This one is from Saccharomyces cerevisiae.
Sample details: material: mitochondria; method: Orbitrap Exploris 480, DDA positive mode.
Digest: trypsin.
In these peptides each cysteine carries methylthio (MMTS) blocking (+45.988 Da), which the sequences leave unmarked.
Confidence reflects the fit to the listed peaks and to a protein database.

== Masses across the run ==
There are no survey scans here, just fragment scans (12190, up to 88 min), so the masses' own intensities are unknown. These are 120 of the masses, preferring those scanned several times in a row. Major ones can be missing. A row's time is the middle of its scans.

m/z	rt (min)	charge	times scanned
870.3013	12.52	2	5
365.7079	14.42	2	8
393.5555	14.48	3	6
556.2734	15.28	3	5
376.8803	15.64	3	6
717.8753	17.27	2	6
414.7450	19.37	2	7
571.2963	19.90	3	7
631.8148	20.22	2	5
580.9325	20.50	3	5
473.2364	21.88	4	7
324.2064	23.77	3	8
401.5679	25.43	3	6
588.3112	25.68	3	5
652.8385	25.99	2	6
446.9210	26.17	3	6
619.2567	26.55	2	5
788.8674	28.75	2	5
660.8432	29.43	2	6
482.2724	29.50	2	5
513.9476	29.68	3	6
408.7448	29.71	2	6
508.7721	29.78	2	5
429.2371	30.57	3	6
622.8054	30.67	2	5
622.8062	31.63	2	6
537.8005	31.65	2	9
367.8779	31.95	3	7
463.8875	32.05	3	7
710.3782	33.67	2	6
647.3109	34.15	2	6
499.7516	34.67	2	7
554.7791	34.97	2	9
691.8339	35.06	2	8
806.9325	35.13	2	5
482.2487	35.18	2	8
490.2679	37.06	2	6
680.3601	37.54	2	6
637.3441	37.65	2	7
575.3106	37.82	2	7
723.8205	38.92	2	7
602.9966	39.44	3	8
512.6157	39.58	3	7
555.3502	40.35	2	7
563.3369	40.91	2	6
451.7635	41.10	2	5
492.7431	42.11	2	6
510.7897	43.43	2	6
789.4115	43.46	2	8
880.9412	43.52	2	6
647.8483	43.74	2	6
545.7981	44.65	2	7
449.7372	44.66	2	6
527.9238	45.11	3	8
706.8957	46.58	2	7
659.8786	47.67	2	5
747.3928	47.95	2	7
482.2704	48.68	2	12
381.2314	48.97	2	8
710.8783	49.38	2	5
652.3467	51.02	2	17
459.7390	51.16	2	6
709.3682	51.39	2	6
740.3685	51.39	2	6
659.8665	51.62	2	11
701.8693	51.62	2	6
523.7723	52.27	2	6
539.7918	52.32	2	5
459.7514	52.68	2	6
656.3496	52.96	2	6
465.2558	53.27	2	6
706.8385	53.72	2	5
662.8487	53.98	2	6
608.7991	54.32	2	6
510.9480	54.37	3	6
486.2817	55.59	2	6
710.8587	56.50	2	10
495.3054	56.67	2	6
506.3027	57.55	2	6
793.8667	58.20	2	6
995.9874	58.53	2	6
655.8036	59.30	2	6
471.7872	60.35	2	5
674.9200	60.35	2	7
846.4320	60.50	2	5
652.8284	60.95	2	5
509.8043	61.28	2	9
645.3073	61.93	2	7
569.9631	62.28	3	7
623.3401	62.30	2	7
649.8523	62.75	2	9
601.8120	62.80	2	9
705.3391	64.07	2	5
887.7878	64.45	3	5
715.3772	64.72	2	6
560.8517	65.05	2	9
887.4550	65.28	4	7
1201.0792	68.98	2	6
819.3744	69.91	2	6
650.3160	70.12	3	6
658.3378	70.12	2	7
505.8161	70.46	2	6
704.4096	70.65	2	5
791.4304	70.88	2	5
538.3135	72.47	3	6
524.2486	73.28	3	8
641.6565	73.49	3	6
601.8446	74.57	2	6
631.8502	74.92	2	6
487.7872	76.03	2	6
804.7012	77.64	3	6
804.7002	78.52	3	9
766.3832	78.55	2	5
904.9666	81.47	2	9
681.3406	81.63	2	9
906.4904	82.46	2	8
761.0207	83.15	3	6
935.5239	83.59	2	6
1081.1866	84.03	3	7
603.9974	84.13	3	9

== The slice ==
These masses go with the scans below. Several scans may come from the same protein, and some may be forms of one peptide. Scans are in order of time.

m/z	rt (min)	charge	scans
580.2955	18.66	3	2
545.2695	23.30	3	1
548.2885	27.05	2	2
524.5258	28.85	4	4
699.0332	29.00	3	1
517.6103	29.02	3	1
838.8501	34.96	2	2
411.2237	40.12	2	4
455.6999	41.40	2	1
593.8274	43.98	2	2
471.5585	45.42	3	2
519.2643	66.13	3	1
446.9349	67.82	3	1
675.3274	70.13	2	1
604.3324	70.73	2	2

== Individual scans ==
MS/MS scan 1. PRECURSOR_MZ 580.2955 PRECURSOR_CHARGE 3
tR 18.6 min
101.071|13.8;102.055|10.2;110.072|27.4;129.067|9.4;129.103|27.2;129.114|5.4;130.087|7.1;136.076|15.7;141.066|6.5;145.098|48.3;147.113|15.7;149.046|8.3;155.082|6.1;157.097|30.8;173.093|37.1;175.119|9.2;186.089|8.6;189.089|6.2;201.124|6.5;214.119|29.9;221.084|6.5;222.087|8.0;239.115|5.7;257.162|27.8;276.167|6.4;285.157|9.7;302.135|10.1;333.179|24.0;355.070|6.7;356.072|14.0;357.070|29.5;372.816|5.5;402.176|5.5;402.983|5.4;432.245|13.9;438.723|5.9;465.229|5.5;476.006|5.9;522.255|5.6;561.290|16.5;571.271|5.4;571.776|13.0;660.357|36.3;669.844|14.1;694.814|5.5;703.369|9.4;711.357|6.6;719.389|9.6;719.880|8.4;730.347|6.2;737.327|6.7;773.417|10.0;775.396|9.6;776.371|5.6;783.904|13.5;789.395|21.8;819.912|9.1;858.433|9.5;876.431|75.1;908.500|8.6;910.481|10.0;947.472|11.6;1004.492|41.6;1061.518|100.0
Candidate: TAEVSNNLHLQQEQK [0.90]
From: IMPACT family member YDL177C (YDL177C, Q12257)
Fragment ions: [(101.071, "immonium Q"), (102.055, "immonium E"), (110.072, "immonium H"), (129.103, "y(1)-H2O"), (130.087, "y(1)-NH3"), (145.098, "a(2)"), (147.113, "y(1)"), (155.082, "b(2)-H2O"), (173.093, "b(2)"), (257.162, "y(2)-H2O"), (302.135, "b(3)"), (669.844, "y(11)^2"), (719.389, "y(12)^2"), (773.417, "y(6)"), (775.396, "y(13)-NH3^2"), (783.904, "y(13)^2"), (910.481, "y(7)")]

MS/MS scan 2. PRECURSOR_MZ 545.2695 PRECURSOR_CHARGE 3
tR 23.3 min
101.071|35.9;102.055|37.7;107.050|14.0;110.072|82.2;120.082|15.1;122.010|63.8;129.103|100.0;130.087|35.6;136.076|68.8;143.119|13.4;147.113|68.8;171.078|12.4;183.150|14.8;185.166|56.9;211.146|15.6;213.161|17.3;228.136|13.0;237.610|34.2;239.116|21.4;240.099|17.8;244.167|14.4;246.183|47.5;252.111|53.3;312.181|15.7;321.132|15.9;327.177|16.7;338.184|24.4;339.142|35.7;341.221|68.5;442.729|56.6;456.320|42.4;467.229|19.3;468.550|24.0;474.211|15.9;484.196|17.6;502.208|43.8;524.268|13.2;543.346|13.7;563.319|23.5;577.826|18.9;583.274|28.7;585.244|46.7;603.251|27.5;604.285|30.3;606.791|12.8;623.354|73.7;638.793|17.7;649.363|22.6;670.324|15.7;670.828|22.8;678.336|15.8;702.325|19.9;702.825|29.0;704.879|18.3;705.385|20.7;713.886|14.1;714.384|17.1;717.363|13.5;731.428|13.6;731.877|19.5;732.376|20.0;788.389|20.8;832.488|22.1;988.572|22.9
Candidate: IVQQATEM[Oxidation]LHEYR [0.99]
From: Exocyst complex component SEC6 (SEC6, P32844)
Fragment ions: [(101.071, "immonium Q"), (102.055, "immonium E"), (110.072, "immonium H"), (136.076, "immonium Y"), (185.166, "a(2)"), (213.161, "b(2)"), (338.184, "y(2)"), (341.221, "b(3)"), (467.229, "y(3)"), (583.274, "y(9)^2"), (604.285, "y(4)"), (623.354, "b(6)-H2O"), (638.793, "y(10)-NH3^2"), (702.325, "y(11)-H2O^2"), (702.825, "y(11)-NH3^2")]

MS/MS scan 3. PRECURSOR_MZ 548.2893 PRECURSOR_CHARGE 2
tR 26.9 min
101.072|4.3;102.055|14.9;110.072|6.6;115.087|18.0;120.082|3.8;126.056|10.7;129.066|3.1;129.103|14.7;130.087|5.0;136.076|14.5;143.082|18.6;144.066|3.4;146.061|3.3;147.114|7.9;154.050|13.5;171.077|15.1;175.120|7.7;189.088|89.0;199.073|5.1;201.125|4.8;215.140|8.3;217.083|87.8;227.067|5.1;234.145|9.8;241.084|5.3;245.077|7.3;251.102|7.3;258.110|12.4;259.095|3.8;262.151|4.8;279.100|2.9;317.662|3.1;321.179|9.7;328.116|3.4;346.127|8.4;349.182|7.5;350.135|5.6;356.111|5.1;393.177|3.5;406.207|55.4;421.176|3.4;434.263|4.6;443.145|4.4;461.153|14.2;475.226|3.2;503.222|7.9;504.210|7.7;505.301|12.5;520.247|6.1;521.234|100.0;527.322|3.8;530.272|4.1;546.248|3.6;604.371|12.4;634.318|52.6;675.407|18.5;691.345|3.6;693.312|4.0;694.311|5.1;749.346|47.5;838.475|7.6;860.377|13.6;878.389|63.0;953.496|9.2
Candidate: AADYAVAISSK [0.99]
From: Exocyst complex component SEC6 (SEC6, P32844)
Fragment ions: [(115.087, "a(2)"), (129.103, "y(1)-H2O"), (130.087, "y(1)-NH3"), (136.076, "immonium Y"), (143.082, "b(2)"), (147.114, "y(1)"), (234.145, "y(2)"), (258.110, "b(3)"), (321.179, "y(3)"), (393.177, "a(4)"), (421.176, "b(4)"), (434.263, "y(4)"), (505.301, "y(5)"), (604.371, "y(6)"), (675.407, "y(7)"), (838.475, "y(8)"), (953.496, "y(9)")]

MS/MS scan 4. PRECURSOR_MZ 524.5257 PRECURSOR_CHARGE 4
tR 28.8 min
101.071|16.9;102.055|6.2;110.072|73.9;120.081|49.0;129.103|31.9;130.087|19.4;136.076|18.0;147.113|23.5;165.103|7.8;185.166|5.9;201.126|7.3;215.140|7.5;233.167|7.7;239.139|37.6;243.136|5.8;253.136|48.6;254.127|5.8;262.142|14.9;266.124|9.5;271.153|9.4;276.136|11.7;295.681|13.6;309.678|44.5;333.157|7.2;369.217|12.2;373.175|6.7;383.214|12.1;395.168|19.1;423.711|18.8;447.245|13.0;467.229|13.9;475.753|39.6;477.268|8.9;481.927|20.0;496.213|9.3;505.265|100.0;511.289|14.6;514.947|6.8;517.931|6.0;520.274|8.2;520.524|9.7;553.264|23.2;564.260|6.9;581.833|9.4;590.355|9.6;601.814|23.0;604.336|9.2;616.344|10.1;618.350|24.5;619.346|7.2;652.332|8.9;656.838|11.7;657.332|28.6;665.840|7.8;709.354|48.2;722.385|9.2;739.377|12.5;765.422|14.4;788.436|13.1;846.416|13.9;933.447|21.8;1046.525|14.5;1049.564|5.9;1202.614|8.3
Candidate: NRPHLFQGVISHGVYQDK [0.99]
From: 2-dehydropantoate 2-reductase (PAN5, P38787)
Fragment ions: [(101.071, "immonium Q"), (110.072, "immonium H"), (120.081, "immonium F"), (129.103, "y(1)-H2O"), (130.087, "y(1)-NH3"), (136.076, "immonium Y"), (147.113, "y(1)"), (201.126, "internal IS"), (253.136, "b(4)^2"), (254.127, "b(2)-NH3"), (262.142, "y(2)"), (271.153, "b(2)"), (276.136, "internal FQ"), (309.678, "b(5)^2"), (333.157, "internal FQG"), (373.175, "y(3)-NH3"), (383.214, "b(6)^2"), (423.711, "y(7)^2"), (447.245, "b(7)^2"), (467.229, "y(8)^2"), (475.753, "b(8)^2"), (477.268, "a(4)"), (481.927, "b(13)^3"), (505.265, "b(4)"), (514.947, "b(14)^3"), (520.274, "precursor-NH3^4"), (520.524, "precursor-NH3^4 iso1"), (553.264, "y(4)"), (581.833, "b(10)^2"), (590.355, "a(5)"), (601.814, "y(11)^2"), (616.344, "b(11)-H2O^2"), (618.350, "b(5)"), (652.332, "y(5)"), (656.838, "y(12)-H2O^2"), (657.332, "y(12)-NH3^2"), (665.840, "y(12)^2"), (709.354, "y(6)"), (722.385, "b(13)^2"), (739.377, "y(13)^2"), (765.422, "b(6)"), (846.416, "y(7)"), (933.447, "y(8)"), (1046.525, "y(9)"), (1049.564, "b(9)"), (1202.614, "y(11)")]

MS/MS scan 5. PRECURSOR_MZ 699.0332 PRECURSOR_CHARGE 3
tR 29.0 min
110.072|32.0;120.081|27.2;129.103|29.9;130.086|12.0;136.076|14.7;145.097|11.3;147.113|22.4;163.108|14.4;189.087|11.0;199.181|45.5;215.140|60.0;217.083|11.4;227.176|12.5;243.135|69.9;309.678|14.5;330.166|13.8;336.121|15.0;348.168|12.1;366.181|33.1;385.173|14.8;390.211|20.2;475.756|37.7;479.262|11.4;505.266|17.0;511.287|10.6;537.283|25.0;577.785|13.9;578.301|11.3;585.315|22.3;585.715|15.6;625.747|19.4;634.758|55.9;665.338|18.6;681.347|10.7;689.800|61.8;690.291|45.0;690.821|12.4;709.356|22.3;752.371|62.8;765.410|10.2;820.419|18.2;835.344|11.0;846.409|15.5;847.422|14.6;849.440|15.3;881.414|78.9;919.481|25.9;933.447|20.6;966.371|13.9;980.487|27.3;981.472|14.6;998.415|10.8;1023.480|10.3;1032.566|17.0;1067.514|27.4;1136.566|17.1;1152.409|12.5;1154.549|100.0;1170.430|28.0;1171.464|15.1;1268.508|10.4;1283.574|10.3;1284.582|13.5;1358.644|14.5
Same neutral mass as scan 4, at another charge and at about the same time. Shared peaks include scan 4's b(4), b(5)^2, b(6), b(8)^2, y(1), y(6), y(7) and y(8).
Candidate: NRPHLFQGVISHGVYQDK [0.90]
From: 2-dehydropantoate 2-reductase (PAN5, P38787)
Fragment ions: [(110.072, "immonium H"), (120.081, "immonium F"), (129.103, "y(1)-H2O"), (130.086, "y(1)-NH3"), (136.076, "immonium Y"), (147.113, "y(1)"), (309.678, "b(5)^2"), (475.756, "b(8)^2"), (505.266, "b(4)"), (709.356, "y(6)"), (765.410, "b(6)"), (846.409, "y(7)"), (933.447, "y(8)")]

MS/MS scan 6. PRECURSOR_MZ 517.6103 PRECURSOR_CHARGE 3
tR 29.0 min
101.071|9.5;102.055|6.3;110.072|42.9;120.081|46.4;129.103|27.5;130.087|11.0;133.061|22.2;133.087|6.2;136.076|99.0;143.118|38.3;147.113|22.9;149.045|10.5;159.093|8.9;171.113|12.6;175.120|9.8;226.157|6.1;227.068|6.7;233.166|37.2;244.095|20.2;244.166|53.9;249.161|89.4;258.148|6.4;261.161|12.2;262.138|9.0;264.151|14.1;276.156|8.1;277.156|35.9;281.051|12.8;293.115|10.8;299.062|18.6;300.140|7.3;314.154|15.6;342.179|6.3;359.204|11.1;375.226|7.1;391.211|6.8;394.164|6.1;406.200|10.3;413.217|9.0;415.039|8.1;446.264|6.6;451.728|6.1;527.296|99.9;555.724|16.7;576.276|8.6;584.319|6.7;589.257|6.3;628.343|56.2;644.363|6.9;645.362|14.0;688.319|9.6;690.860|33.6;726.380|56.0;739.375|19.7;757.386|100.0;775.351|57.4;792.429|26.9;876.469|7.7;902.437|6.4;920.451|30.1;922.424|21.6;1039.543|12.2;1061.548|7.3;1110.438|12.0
Candidate: VAYRPLFQYHEK [0.99]
From: 2-dehydropantoate 2-reductase (PAN5, P38787)
Fragment ions: [(101.071, "immonium Q"), (102.055, "immonium E"), (110.072, "immonium H"), (120.081, "immonium F"), (129.103, "y(1)-H2O"), (130.087, "y(1)-NH3"), (136.076, "immonium Y"), (143.118, "a(2)"), (147.113, "y(1)"), (171.113, "b(2)"), (258.148, "y(2)-H2O"), (276.156, "y(2)"), (391.211, "internal AYR"), (413.217, "y(3)"), (576.276, "y(4)"), (690.860, "y(10)^2"), (726.380, "y(11)^2"), (1061.548, "y(8)")]

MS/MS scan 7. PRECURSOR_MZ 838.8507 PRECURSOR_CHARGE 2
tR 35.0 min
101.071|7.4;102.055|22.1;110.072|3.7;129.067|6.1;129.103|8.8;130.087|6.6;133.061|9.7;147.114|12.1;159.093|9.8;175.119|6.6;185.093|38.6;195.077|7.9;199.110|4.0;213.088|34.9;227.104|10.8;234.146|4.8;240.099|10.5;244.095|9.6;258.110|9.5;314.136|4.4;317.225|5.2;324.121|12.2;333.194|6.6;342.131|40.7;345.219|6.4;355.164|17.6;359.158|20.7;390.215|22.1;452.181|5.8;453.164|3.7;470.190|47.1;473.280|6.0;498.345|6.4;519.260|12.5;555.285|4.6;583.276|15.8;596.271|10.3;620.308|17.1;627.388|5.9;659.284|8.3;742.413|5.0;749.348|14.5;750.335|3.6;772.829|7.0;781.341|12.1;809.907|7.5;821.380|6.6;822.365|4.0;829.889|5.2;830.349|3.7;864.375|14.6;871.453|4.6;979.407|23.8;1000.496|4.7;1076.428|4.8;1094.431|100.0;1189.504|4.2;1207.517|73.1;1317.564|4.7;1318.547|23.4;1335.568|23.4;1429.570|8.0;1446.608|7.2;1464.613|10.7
Candidate: DPEQIDDDETEGWK [0.99]
From: Mitochondrial import inner membrane translocase subunit TIM44 (TIM44, Q01852)
Fragment ions: [(101.071, "immonium Q"), (102.055, "immonium E"), (129.103, "y(1)-H2O"), (130.087, "y(1)-NH3"), (147.114, "y(1)"), (159.093, "immonium W"), (185.093, "a(2)"), (195.077, "b(2)-H2O"), (199.110, "internal PE-CO"), (213.088, "b(2)"), (227.104, "internal PE"), (240.099, "internal EQ-H2O"), (258.110, "internal EQ"), (314.136, "a(3)"), (324.121, "b(3)-H2O"), (333.194, "y(2)"), (342.131, "b(3)"), (355.164, "internal PEQ"), (390.215, "y(3)"), (452.181, "b(4)-H2O"), (453.164, "b(4)-NH3"), (470.190, "b(4)"), (519.260, "y(4)"), (583.276, "b(5)"), (620.308, "y(5)"), (659.284, "y(11)-H2O^2"), (749.348, "y(6)"), (772.829, "y(13)-NH3^2"), (781.341, "y(13)^2"), (830.349, "precursor-NH3^2"), (864.375, "y(7)"), (979.407, "y(8)"), (1076.428, "y(9)-H2O"), (1094.431, "y(9)"), (1189.504, "y(10)-H2O"), (1207.517, "y(10)"), (1317.564, "y(11)-H2O"), (1318.547, "y(11)-NH3"), (1335.568, "y(11)"), (1446.608, "y(12)-H2O"), (1464.613, "y(12)")]
Likely co-fragmented peptide: DQSSIDNHATGEEEEEDEPLLR [z=3] - y(1) 175.119, b(2) 244.095, y(4) 498.345, y(5) 627.388, y(6) 742.413, y(7) 871.453, y(8) 1000.496

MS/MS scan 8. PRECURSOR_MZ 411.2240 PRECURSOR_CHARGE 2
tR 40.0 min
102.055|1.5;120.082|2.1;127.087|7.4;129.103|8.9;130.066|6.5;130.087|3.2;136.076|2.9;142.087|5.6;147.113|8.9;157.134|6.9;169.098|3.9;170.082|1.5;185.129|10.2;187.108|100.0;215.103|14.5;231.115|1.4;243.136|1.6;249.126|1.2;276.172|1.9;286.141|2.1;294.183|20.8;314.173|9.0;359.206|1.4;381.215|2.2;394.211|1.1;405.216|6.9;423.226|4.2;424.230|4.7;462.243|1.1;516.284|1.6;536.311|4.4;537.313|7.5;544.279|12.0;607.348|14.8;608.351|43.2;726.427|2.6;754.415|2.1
Candidate: DVALEFK [0.99]
From: Sec sixty-one protein homolog (SSH1, P38353)
Fragment ions: [(102.055, "immonium E"), (120.082, "immonium F"), (129.103, "y(1)-H2O"), (130.087, "y(1)-NH3"), (147.113, "y(1)"), (157.134, "internal AL-CO"), (185.129, "internal AL"), (187.108, "a(2)"), (215.103, "b(2)"), (243.136, "internal LE"), (276.172, "y(2)-H2O"), (286.141, "b(3)"), (294.183, "y(2)"), (314.173, "internal ALE"), (381.215, "b(4)-H2O"), (405.216, "y(3)-H2O"), (423.226, "y(3)"), (536.311, "y(4)"), (607.348, "y(5)")]

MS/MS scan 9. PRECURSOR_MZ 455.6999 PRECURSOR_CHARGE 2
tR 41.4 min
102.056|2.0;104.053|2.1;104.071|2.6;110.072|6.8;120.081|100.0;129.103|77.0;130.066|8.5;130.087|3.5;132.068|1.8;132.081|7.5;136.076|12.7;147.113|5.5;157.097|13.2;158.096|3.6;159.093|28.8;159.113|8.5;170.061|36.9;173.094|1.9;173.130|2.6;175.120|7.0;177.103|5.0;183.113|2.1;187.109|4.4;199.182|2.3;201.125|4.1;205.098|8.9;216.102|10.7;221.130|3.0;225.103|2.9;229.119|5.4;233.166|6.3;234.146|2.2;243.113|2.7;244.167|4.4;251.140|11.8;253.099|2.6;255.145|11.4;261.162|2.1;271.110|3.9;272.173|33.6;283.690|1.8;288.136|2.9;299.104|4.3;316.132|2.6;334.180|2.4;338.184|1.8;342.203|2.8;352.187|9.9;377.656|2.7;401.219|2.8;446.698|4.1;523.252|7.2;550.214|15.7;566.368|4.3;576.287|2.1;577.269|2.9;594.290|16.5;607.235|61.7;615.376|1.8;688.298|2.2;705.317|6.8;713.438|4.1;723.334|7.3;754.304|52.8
Candidate: GVFGCEPR [0.99]
From: Sec sixty-one protein homolog (SSH1, P38353)
Fragment ions: [(102.056, "immonium E"), (120.081, "immonium F"), (129.103, "a(2)"), (157.097, "b(2)"), (175.120, "y(1)"), (177.103, "internal FG-CO"), (205.098, "internal FG"), (255.145, "y(2)-NH3"), (272.173, "y(2)"), (377.656, "y(6)^2"), (401.219, "y(3)"), (446.698, "precursor-H2O^2"), (550.214, "y(4)"), (607.235, "y(5)"), (754.304, "y(6)")]

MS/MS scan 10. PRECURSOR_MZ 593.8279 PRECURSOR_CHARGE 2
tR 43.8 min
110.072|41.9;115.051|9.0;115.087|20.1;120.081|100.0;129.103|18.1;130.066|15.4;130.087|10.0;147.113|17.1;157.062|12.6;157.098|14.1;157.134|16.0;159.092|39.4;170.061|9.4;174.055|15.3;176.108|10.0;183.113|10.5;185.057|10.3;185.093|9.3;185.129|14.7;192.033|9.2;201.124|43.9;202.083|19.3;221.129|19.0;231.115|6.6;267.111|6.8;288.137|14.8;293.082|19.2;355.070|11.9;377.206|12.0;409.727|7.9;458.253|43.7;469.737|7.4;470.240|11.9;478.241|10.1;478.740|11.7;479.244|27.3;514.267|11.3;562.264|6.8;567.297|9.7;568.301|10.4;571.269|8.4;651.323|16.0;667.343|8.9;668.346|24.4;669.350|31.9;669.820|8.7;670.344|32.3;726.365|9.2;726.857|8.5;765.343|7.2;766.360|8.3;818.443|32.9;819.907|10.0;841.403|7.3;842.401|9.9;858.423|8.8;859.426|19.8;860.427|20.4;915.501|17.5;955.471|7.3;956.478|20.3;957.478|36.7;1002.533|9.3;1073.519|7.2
Candidate: ALSPPVDGFVGK [0.65]
From: Aminopeptidase Y (APE3, P37302), if the peptide is right
Fragment ions: [(120.081, "immonium F"), (129.103, "y(1)-H2O"), (130.087, "y(1)-NH3"), (147.113, "y(1)"), (157.134, "a(2)"), (185.129, "b(2)"), (409.727, "y(8)^2"), (458.253, "y(9)^2"), (818.443, "y(8)"), (915.501, "y(9)"), (1002.533, "y(10)")]

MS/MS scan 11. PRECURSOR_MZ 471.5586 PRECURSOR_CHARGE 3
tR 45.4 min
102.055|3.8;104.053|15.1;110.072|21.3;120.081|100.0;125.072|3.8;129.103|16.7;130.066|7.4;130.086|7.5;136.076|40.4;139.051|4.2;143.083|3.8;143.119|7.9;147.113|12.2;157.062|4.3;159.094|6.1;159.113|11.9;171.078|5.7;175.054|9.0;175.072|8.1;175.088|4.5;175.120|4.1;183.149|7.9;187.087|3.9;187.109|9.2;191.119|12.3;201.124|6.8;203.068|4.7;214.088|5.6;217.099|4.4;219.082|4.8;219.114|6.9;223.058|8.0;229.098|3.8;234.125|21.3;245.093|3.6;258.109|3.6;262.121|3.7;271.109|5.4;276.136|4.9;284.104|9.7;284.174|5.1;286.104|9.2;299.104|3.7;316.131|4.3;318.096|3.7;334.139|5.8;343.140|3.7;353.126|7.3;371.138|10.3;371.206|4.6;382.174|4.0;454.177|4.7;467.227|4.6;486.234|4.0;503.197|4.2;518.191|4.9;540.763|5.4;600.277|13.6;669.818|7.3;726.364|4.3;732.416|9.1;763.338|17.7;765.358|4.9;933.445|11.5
Candidate: NFAFGLYNDSHK [0.99]
From: BolA-like protein 1 (BOL1, Q3E793)
Fragment ions: [(110.072, "immonium H"), (120.081, "immonium F"), (129.103, "y(1)-H2O"), (130.086, "y(1)-NH3"), (136.076, "immonium Y"), (147.113, "y(1)"), (175.072, "internal DS-CO"), (191.119, "internal FA-CO"), (203.068, "internal DS"), (219.114, "internal FA"), (234.125, "a(2)"), (245.093, "b(2)-NH3"), (262.121, "b(2)"), (276.136, "internal AFG"), (284.174, "y(2)"), (316.131, "b(3)-NH3"), (371.206, "y(3)"), (382.174, "y(6)^2"), (467.227, "y(8)^2"), (486.234, "y(4)"), (540.763, "y(9)^2"), (600.277, "y(5)"), (763.338, "y(6)"), (933.445, "y(8)")]

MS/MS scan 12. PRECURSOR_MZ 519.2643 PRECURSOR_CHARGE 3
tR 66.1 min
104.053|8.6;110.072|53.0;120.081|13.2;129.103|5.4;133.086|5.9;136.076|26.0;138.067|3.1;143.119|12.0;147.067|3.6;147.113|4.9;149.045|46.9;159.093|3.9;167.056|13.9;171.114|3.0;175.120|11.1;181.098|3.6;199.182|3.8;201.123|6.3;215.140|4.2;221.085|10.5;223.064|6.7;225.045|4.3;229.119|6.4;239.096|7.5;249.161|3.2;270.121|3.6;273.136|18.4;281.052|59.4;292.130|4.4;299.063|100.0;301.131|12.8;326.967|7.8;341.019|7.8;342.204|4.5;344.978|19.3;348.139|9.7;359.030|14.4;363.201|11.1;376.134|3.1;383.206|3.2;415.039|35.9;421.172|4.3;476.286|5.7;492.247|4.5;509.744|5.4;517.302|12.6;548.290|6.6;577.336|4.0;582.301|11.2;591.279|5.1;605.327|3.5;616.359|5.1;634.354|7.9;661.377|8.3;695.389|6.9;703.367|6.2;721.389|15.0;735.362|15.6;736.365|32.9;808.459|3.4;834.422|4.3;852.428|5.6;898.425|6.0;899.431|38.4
Candidate: GLYQEIMSGTISTR [0.99]
From: Exocyst complex component SEC6 (SEC6, P32844)
Fragment ions: [(104.053, "immonium M"), (136.076, "immonium Y"), (143.119, "a(2)"), (171.114, "b(2)"), (175.120, "y(1)"), (363.201, "y(3)"), (476.286, "y(4)"), (577.336, "y(5)"), (591.279, "b(5)"), (634.354, "y(6)"), (721.389, "y(7)"), (834.422, "y(8)-H2O"), (852.428, "y(8)")]

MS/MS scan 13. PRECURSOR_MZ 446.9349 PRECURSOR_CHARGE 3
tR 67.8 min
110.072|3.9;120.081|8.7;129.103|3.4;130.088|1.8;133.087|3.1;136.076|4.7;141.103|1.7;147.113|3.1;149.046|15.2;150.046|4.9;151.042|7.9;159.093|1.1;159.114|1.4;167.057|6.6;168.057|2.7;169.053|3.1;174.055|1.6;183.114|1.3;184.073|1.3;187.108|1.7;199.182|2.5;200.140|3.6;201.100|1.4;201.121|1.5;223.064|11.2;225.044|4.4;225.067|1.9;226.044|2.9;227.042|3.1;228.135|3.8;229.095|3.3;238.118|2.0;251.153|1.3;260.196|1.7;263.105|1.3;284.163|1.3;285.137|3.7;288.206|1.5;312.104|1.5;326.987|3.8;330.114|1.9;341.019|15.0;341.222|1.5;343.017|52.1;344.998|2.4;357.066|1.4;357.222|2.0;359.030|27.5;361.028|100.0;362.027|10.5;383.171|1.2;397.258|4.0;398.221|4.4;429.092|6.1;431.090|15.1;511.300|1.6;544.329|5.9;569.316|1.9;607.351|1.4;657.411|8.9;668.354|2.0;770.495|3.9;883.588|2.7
Candidate: NNLNLLIFHLK [0.90]
From: Beige protein homolog 1 (BPH1, P25356)
Fragment ions: [(110.072, "immonium H"), (120.081, "immonium F"), (129.103, "y(1)-H2O"), (130.088, "y(1)-NH3"), (147.113, "y(1)"), (201.100, "a(2)"), (229.095, "b(2)"), (260.196, "y(2)"), (397.258, "y(3)"), (544.329, "y(4)"), (657.411, "y(5)"), (770.495, "y(6)"), (883.588, "y(7)")]

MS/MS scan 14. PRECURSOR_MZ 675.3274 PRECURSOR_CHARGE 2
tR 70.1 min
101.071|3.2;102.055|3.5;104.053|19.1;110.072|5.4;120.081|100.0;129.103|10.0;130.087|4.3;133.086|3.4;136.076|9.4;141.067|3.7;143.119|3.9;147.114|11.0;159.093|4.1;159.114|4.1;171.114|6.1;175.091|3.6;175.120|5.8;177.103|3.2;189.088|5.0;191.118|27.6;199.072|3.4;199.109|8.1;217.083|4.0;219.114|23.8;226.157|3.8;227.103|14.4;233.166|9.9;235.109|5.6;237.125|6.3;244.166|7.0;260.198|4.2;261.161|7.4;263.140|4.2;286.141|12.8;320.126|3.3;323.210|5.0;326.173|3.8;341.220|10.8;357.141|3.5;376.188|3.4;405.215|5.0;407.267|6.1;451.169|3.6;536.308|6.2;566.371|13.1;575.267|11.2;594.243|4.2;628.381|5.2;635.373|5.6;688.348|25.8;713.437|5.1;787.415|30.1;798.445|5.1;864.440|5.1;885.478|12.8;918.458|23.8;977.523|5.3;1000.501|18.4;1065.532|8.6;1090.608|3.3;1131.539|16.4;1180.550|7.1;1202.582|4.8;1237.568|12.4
Candidate: FAMDSYVEFIK [0.99]
From: Aminopeptidase Y (APE3, P37302)
Fragment ions: [(102.055, "immonium E"), (104.053, "immonium M"), (120.081, "immonium F"), (129.103, "y(1)-H2O"), (130.087, "y(1)-NH3"), (136.076, "immonium Y"), (147.114, "y(1)"), (191.118, "a(2)"), (219.114, "b(2)"), (233.166, "internal FI-CO"), (260.198, "y(2)"), (261.161, "internal FI"), (263.140, "internal YV"), (376.188, "internal VEF"), (407.267, "y(3)"), (536.308, "y(4)"), (635.373, "y(5)"), (798.445, "y(6)"), (885.478, "y(7)"), (1000.501, "y(8)"), (1131.539, "y(9)"), (1202.582, "y(10)")]

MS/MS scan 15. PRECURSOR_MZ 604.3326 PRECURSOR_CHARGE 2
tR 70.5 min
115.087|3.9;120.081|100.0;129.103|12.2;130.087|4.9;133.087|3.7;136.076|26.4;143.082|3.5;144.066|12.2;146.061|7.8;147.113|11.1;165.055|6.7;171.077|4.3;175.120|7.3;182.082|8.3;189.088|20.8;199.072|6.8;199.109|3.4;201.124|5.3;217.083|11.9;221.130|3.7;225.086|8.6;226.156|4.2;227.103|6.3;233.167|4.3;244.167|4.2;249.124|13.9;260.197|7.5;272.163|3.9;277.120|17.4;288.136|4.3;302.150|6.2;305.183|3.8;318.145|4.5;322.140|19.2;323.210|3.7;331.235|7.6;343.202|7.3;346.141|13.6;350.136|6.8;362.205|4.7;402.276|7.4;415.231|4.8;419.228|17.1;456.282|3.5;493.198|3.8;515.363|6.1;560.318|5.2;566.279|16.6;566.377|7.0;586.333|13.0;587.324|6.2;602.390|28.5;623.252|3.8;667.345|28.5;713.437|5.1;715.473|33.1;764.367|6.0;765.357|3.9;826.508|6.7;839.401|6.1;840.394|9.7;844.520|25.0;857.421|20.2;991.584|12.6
Candidate: DTFEISLAALK [0.99]
From: Probable quinone oxidoreductase (ZTA1, P38230)
Fragment ions: [(115.087, "internal AA-CO"), (120.081, "immonium F"), (129.103, "y(1)-H2O"), (130.087, "y(1)-NH3"), (143.082, "internal AA"), (147.113, "y(1)"), (189.088, "a(2)"), (199.072, "b(2)-H2O"), (201.124, "internal IS"), (217.083, "b(2)"), (221.130, "internal TF-CO"), (249.124, "internal TF"), (260.197, "y(2)"), (272.163, "internal SLA"), (277.120, "internal FE"), (331.235, "y(3)"), (343.202, "internal SLAA"), (346.141, "b(3)-H2O"), (402.276, "y(4)"), (493.198, "b(4)"), (515.363, "y(5)"), (602.390, "y(6)"), (715.473, "y(7)"), (826.508, "y(8)-H2O"), (844.520, "y(8)"), (991.584, "y(9)")]

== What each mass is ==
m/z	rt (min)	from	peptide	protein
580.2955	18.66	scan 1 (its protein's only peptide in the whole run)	TAEVSNNLHLQQEQK	YDL177C (rests on one peptide)
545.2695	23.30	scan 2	IVQQATEM[Oxidation]LHEYR	SEC6
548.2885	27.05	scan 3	AADYAVAISSK	SEC6
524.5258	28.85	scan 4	NRPHLFQGVISHGVYQDK	PAN5
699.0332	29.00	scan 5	NRPHLFQGVISHGVYQDK	PAN5
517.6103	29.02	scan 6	VAYRPLFQYHEK	PAN5
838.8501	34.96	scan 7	DPEQIDDDETEGWK	TIM44
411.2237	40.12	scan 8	DVALEFK	SSH1
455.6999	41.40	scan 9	GVFGCEPR	SSH1
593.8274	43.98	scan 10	ALSPPVDGFVGK (uncertain)	APE3, if the peptide is right
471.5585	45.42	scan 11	NFAFGLYNDSHK	BOL1
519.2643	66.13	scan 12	GLYQEIMSGTISTR	SEC6
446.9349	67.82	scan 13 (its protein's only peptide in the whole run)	NNLNLLIFHLK	BPH1 (rests on one peptide)
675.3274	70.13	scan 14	FAMDSYVEFIK	APE3
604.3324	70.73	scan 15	DTFEISLAALK	ZTA1

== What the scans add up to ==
- Scans 2, 3 and 12: 3 peptides of Exocyst complex component SEC6 (SEC6, P32844). These scans cover residues 274-287, 555-565 and 768-780 of its 805 residues.
- Scans 4, 5 and 6: 2 peptides of 2-dehydropantoate 2-reductase (PAN5, P38787). These scans cover residues 137-154 and 266-277 of its 379 residues.
- Scans 8 and 9: 2 peptides of Sec sixty-one protein homolog (SSH1, P38353). These scans cover residues 70-77 and 395-401 of its 490 residues.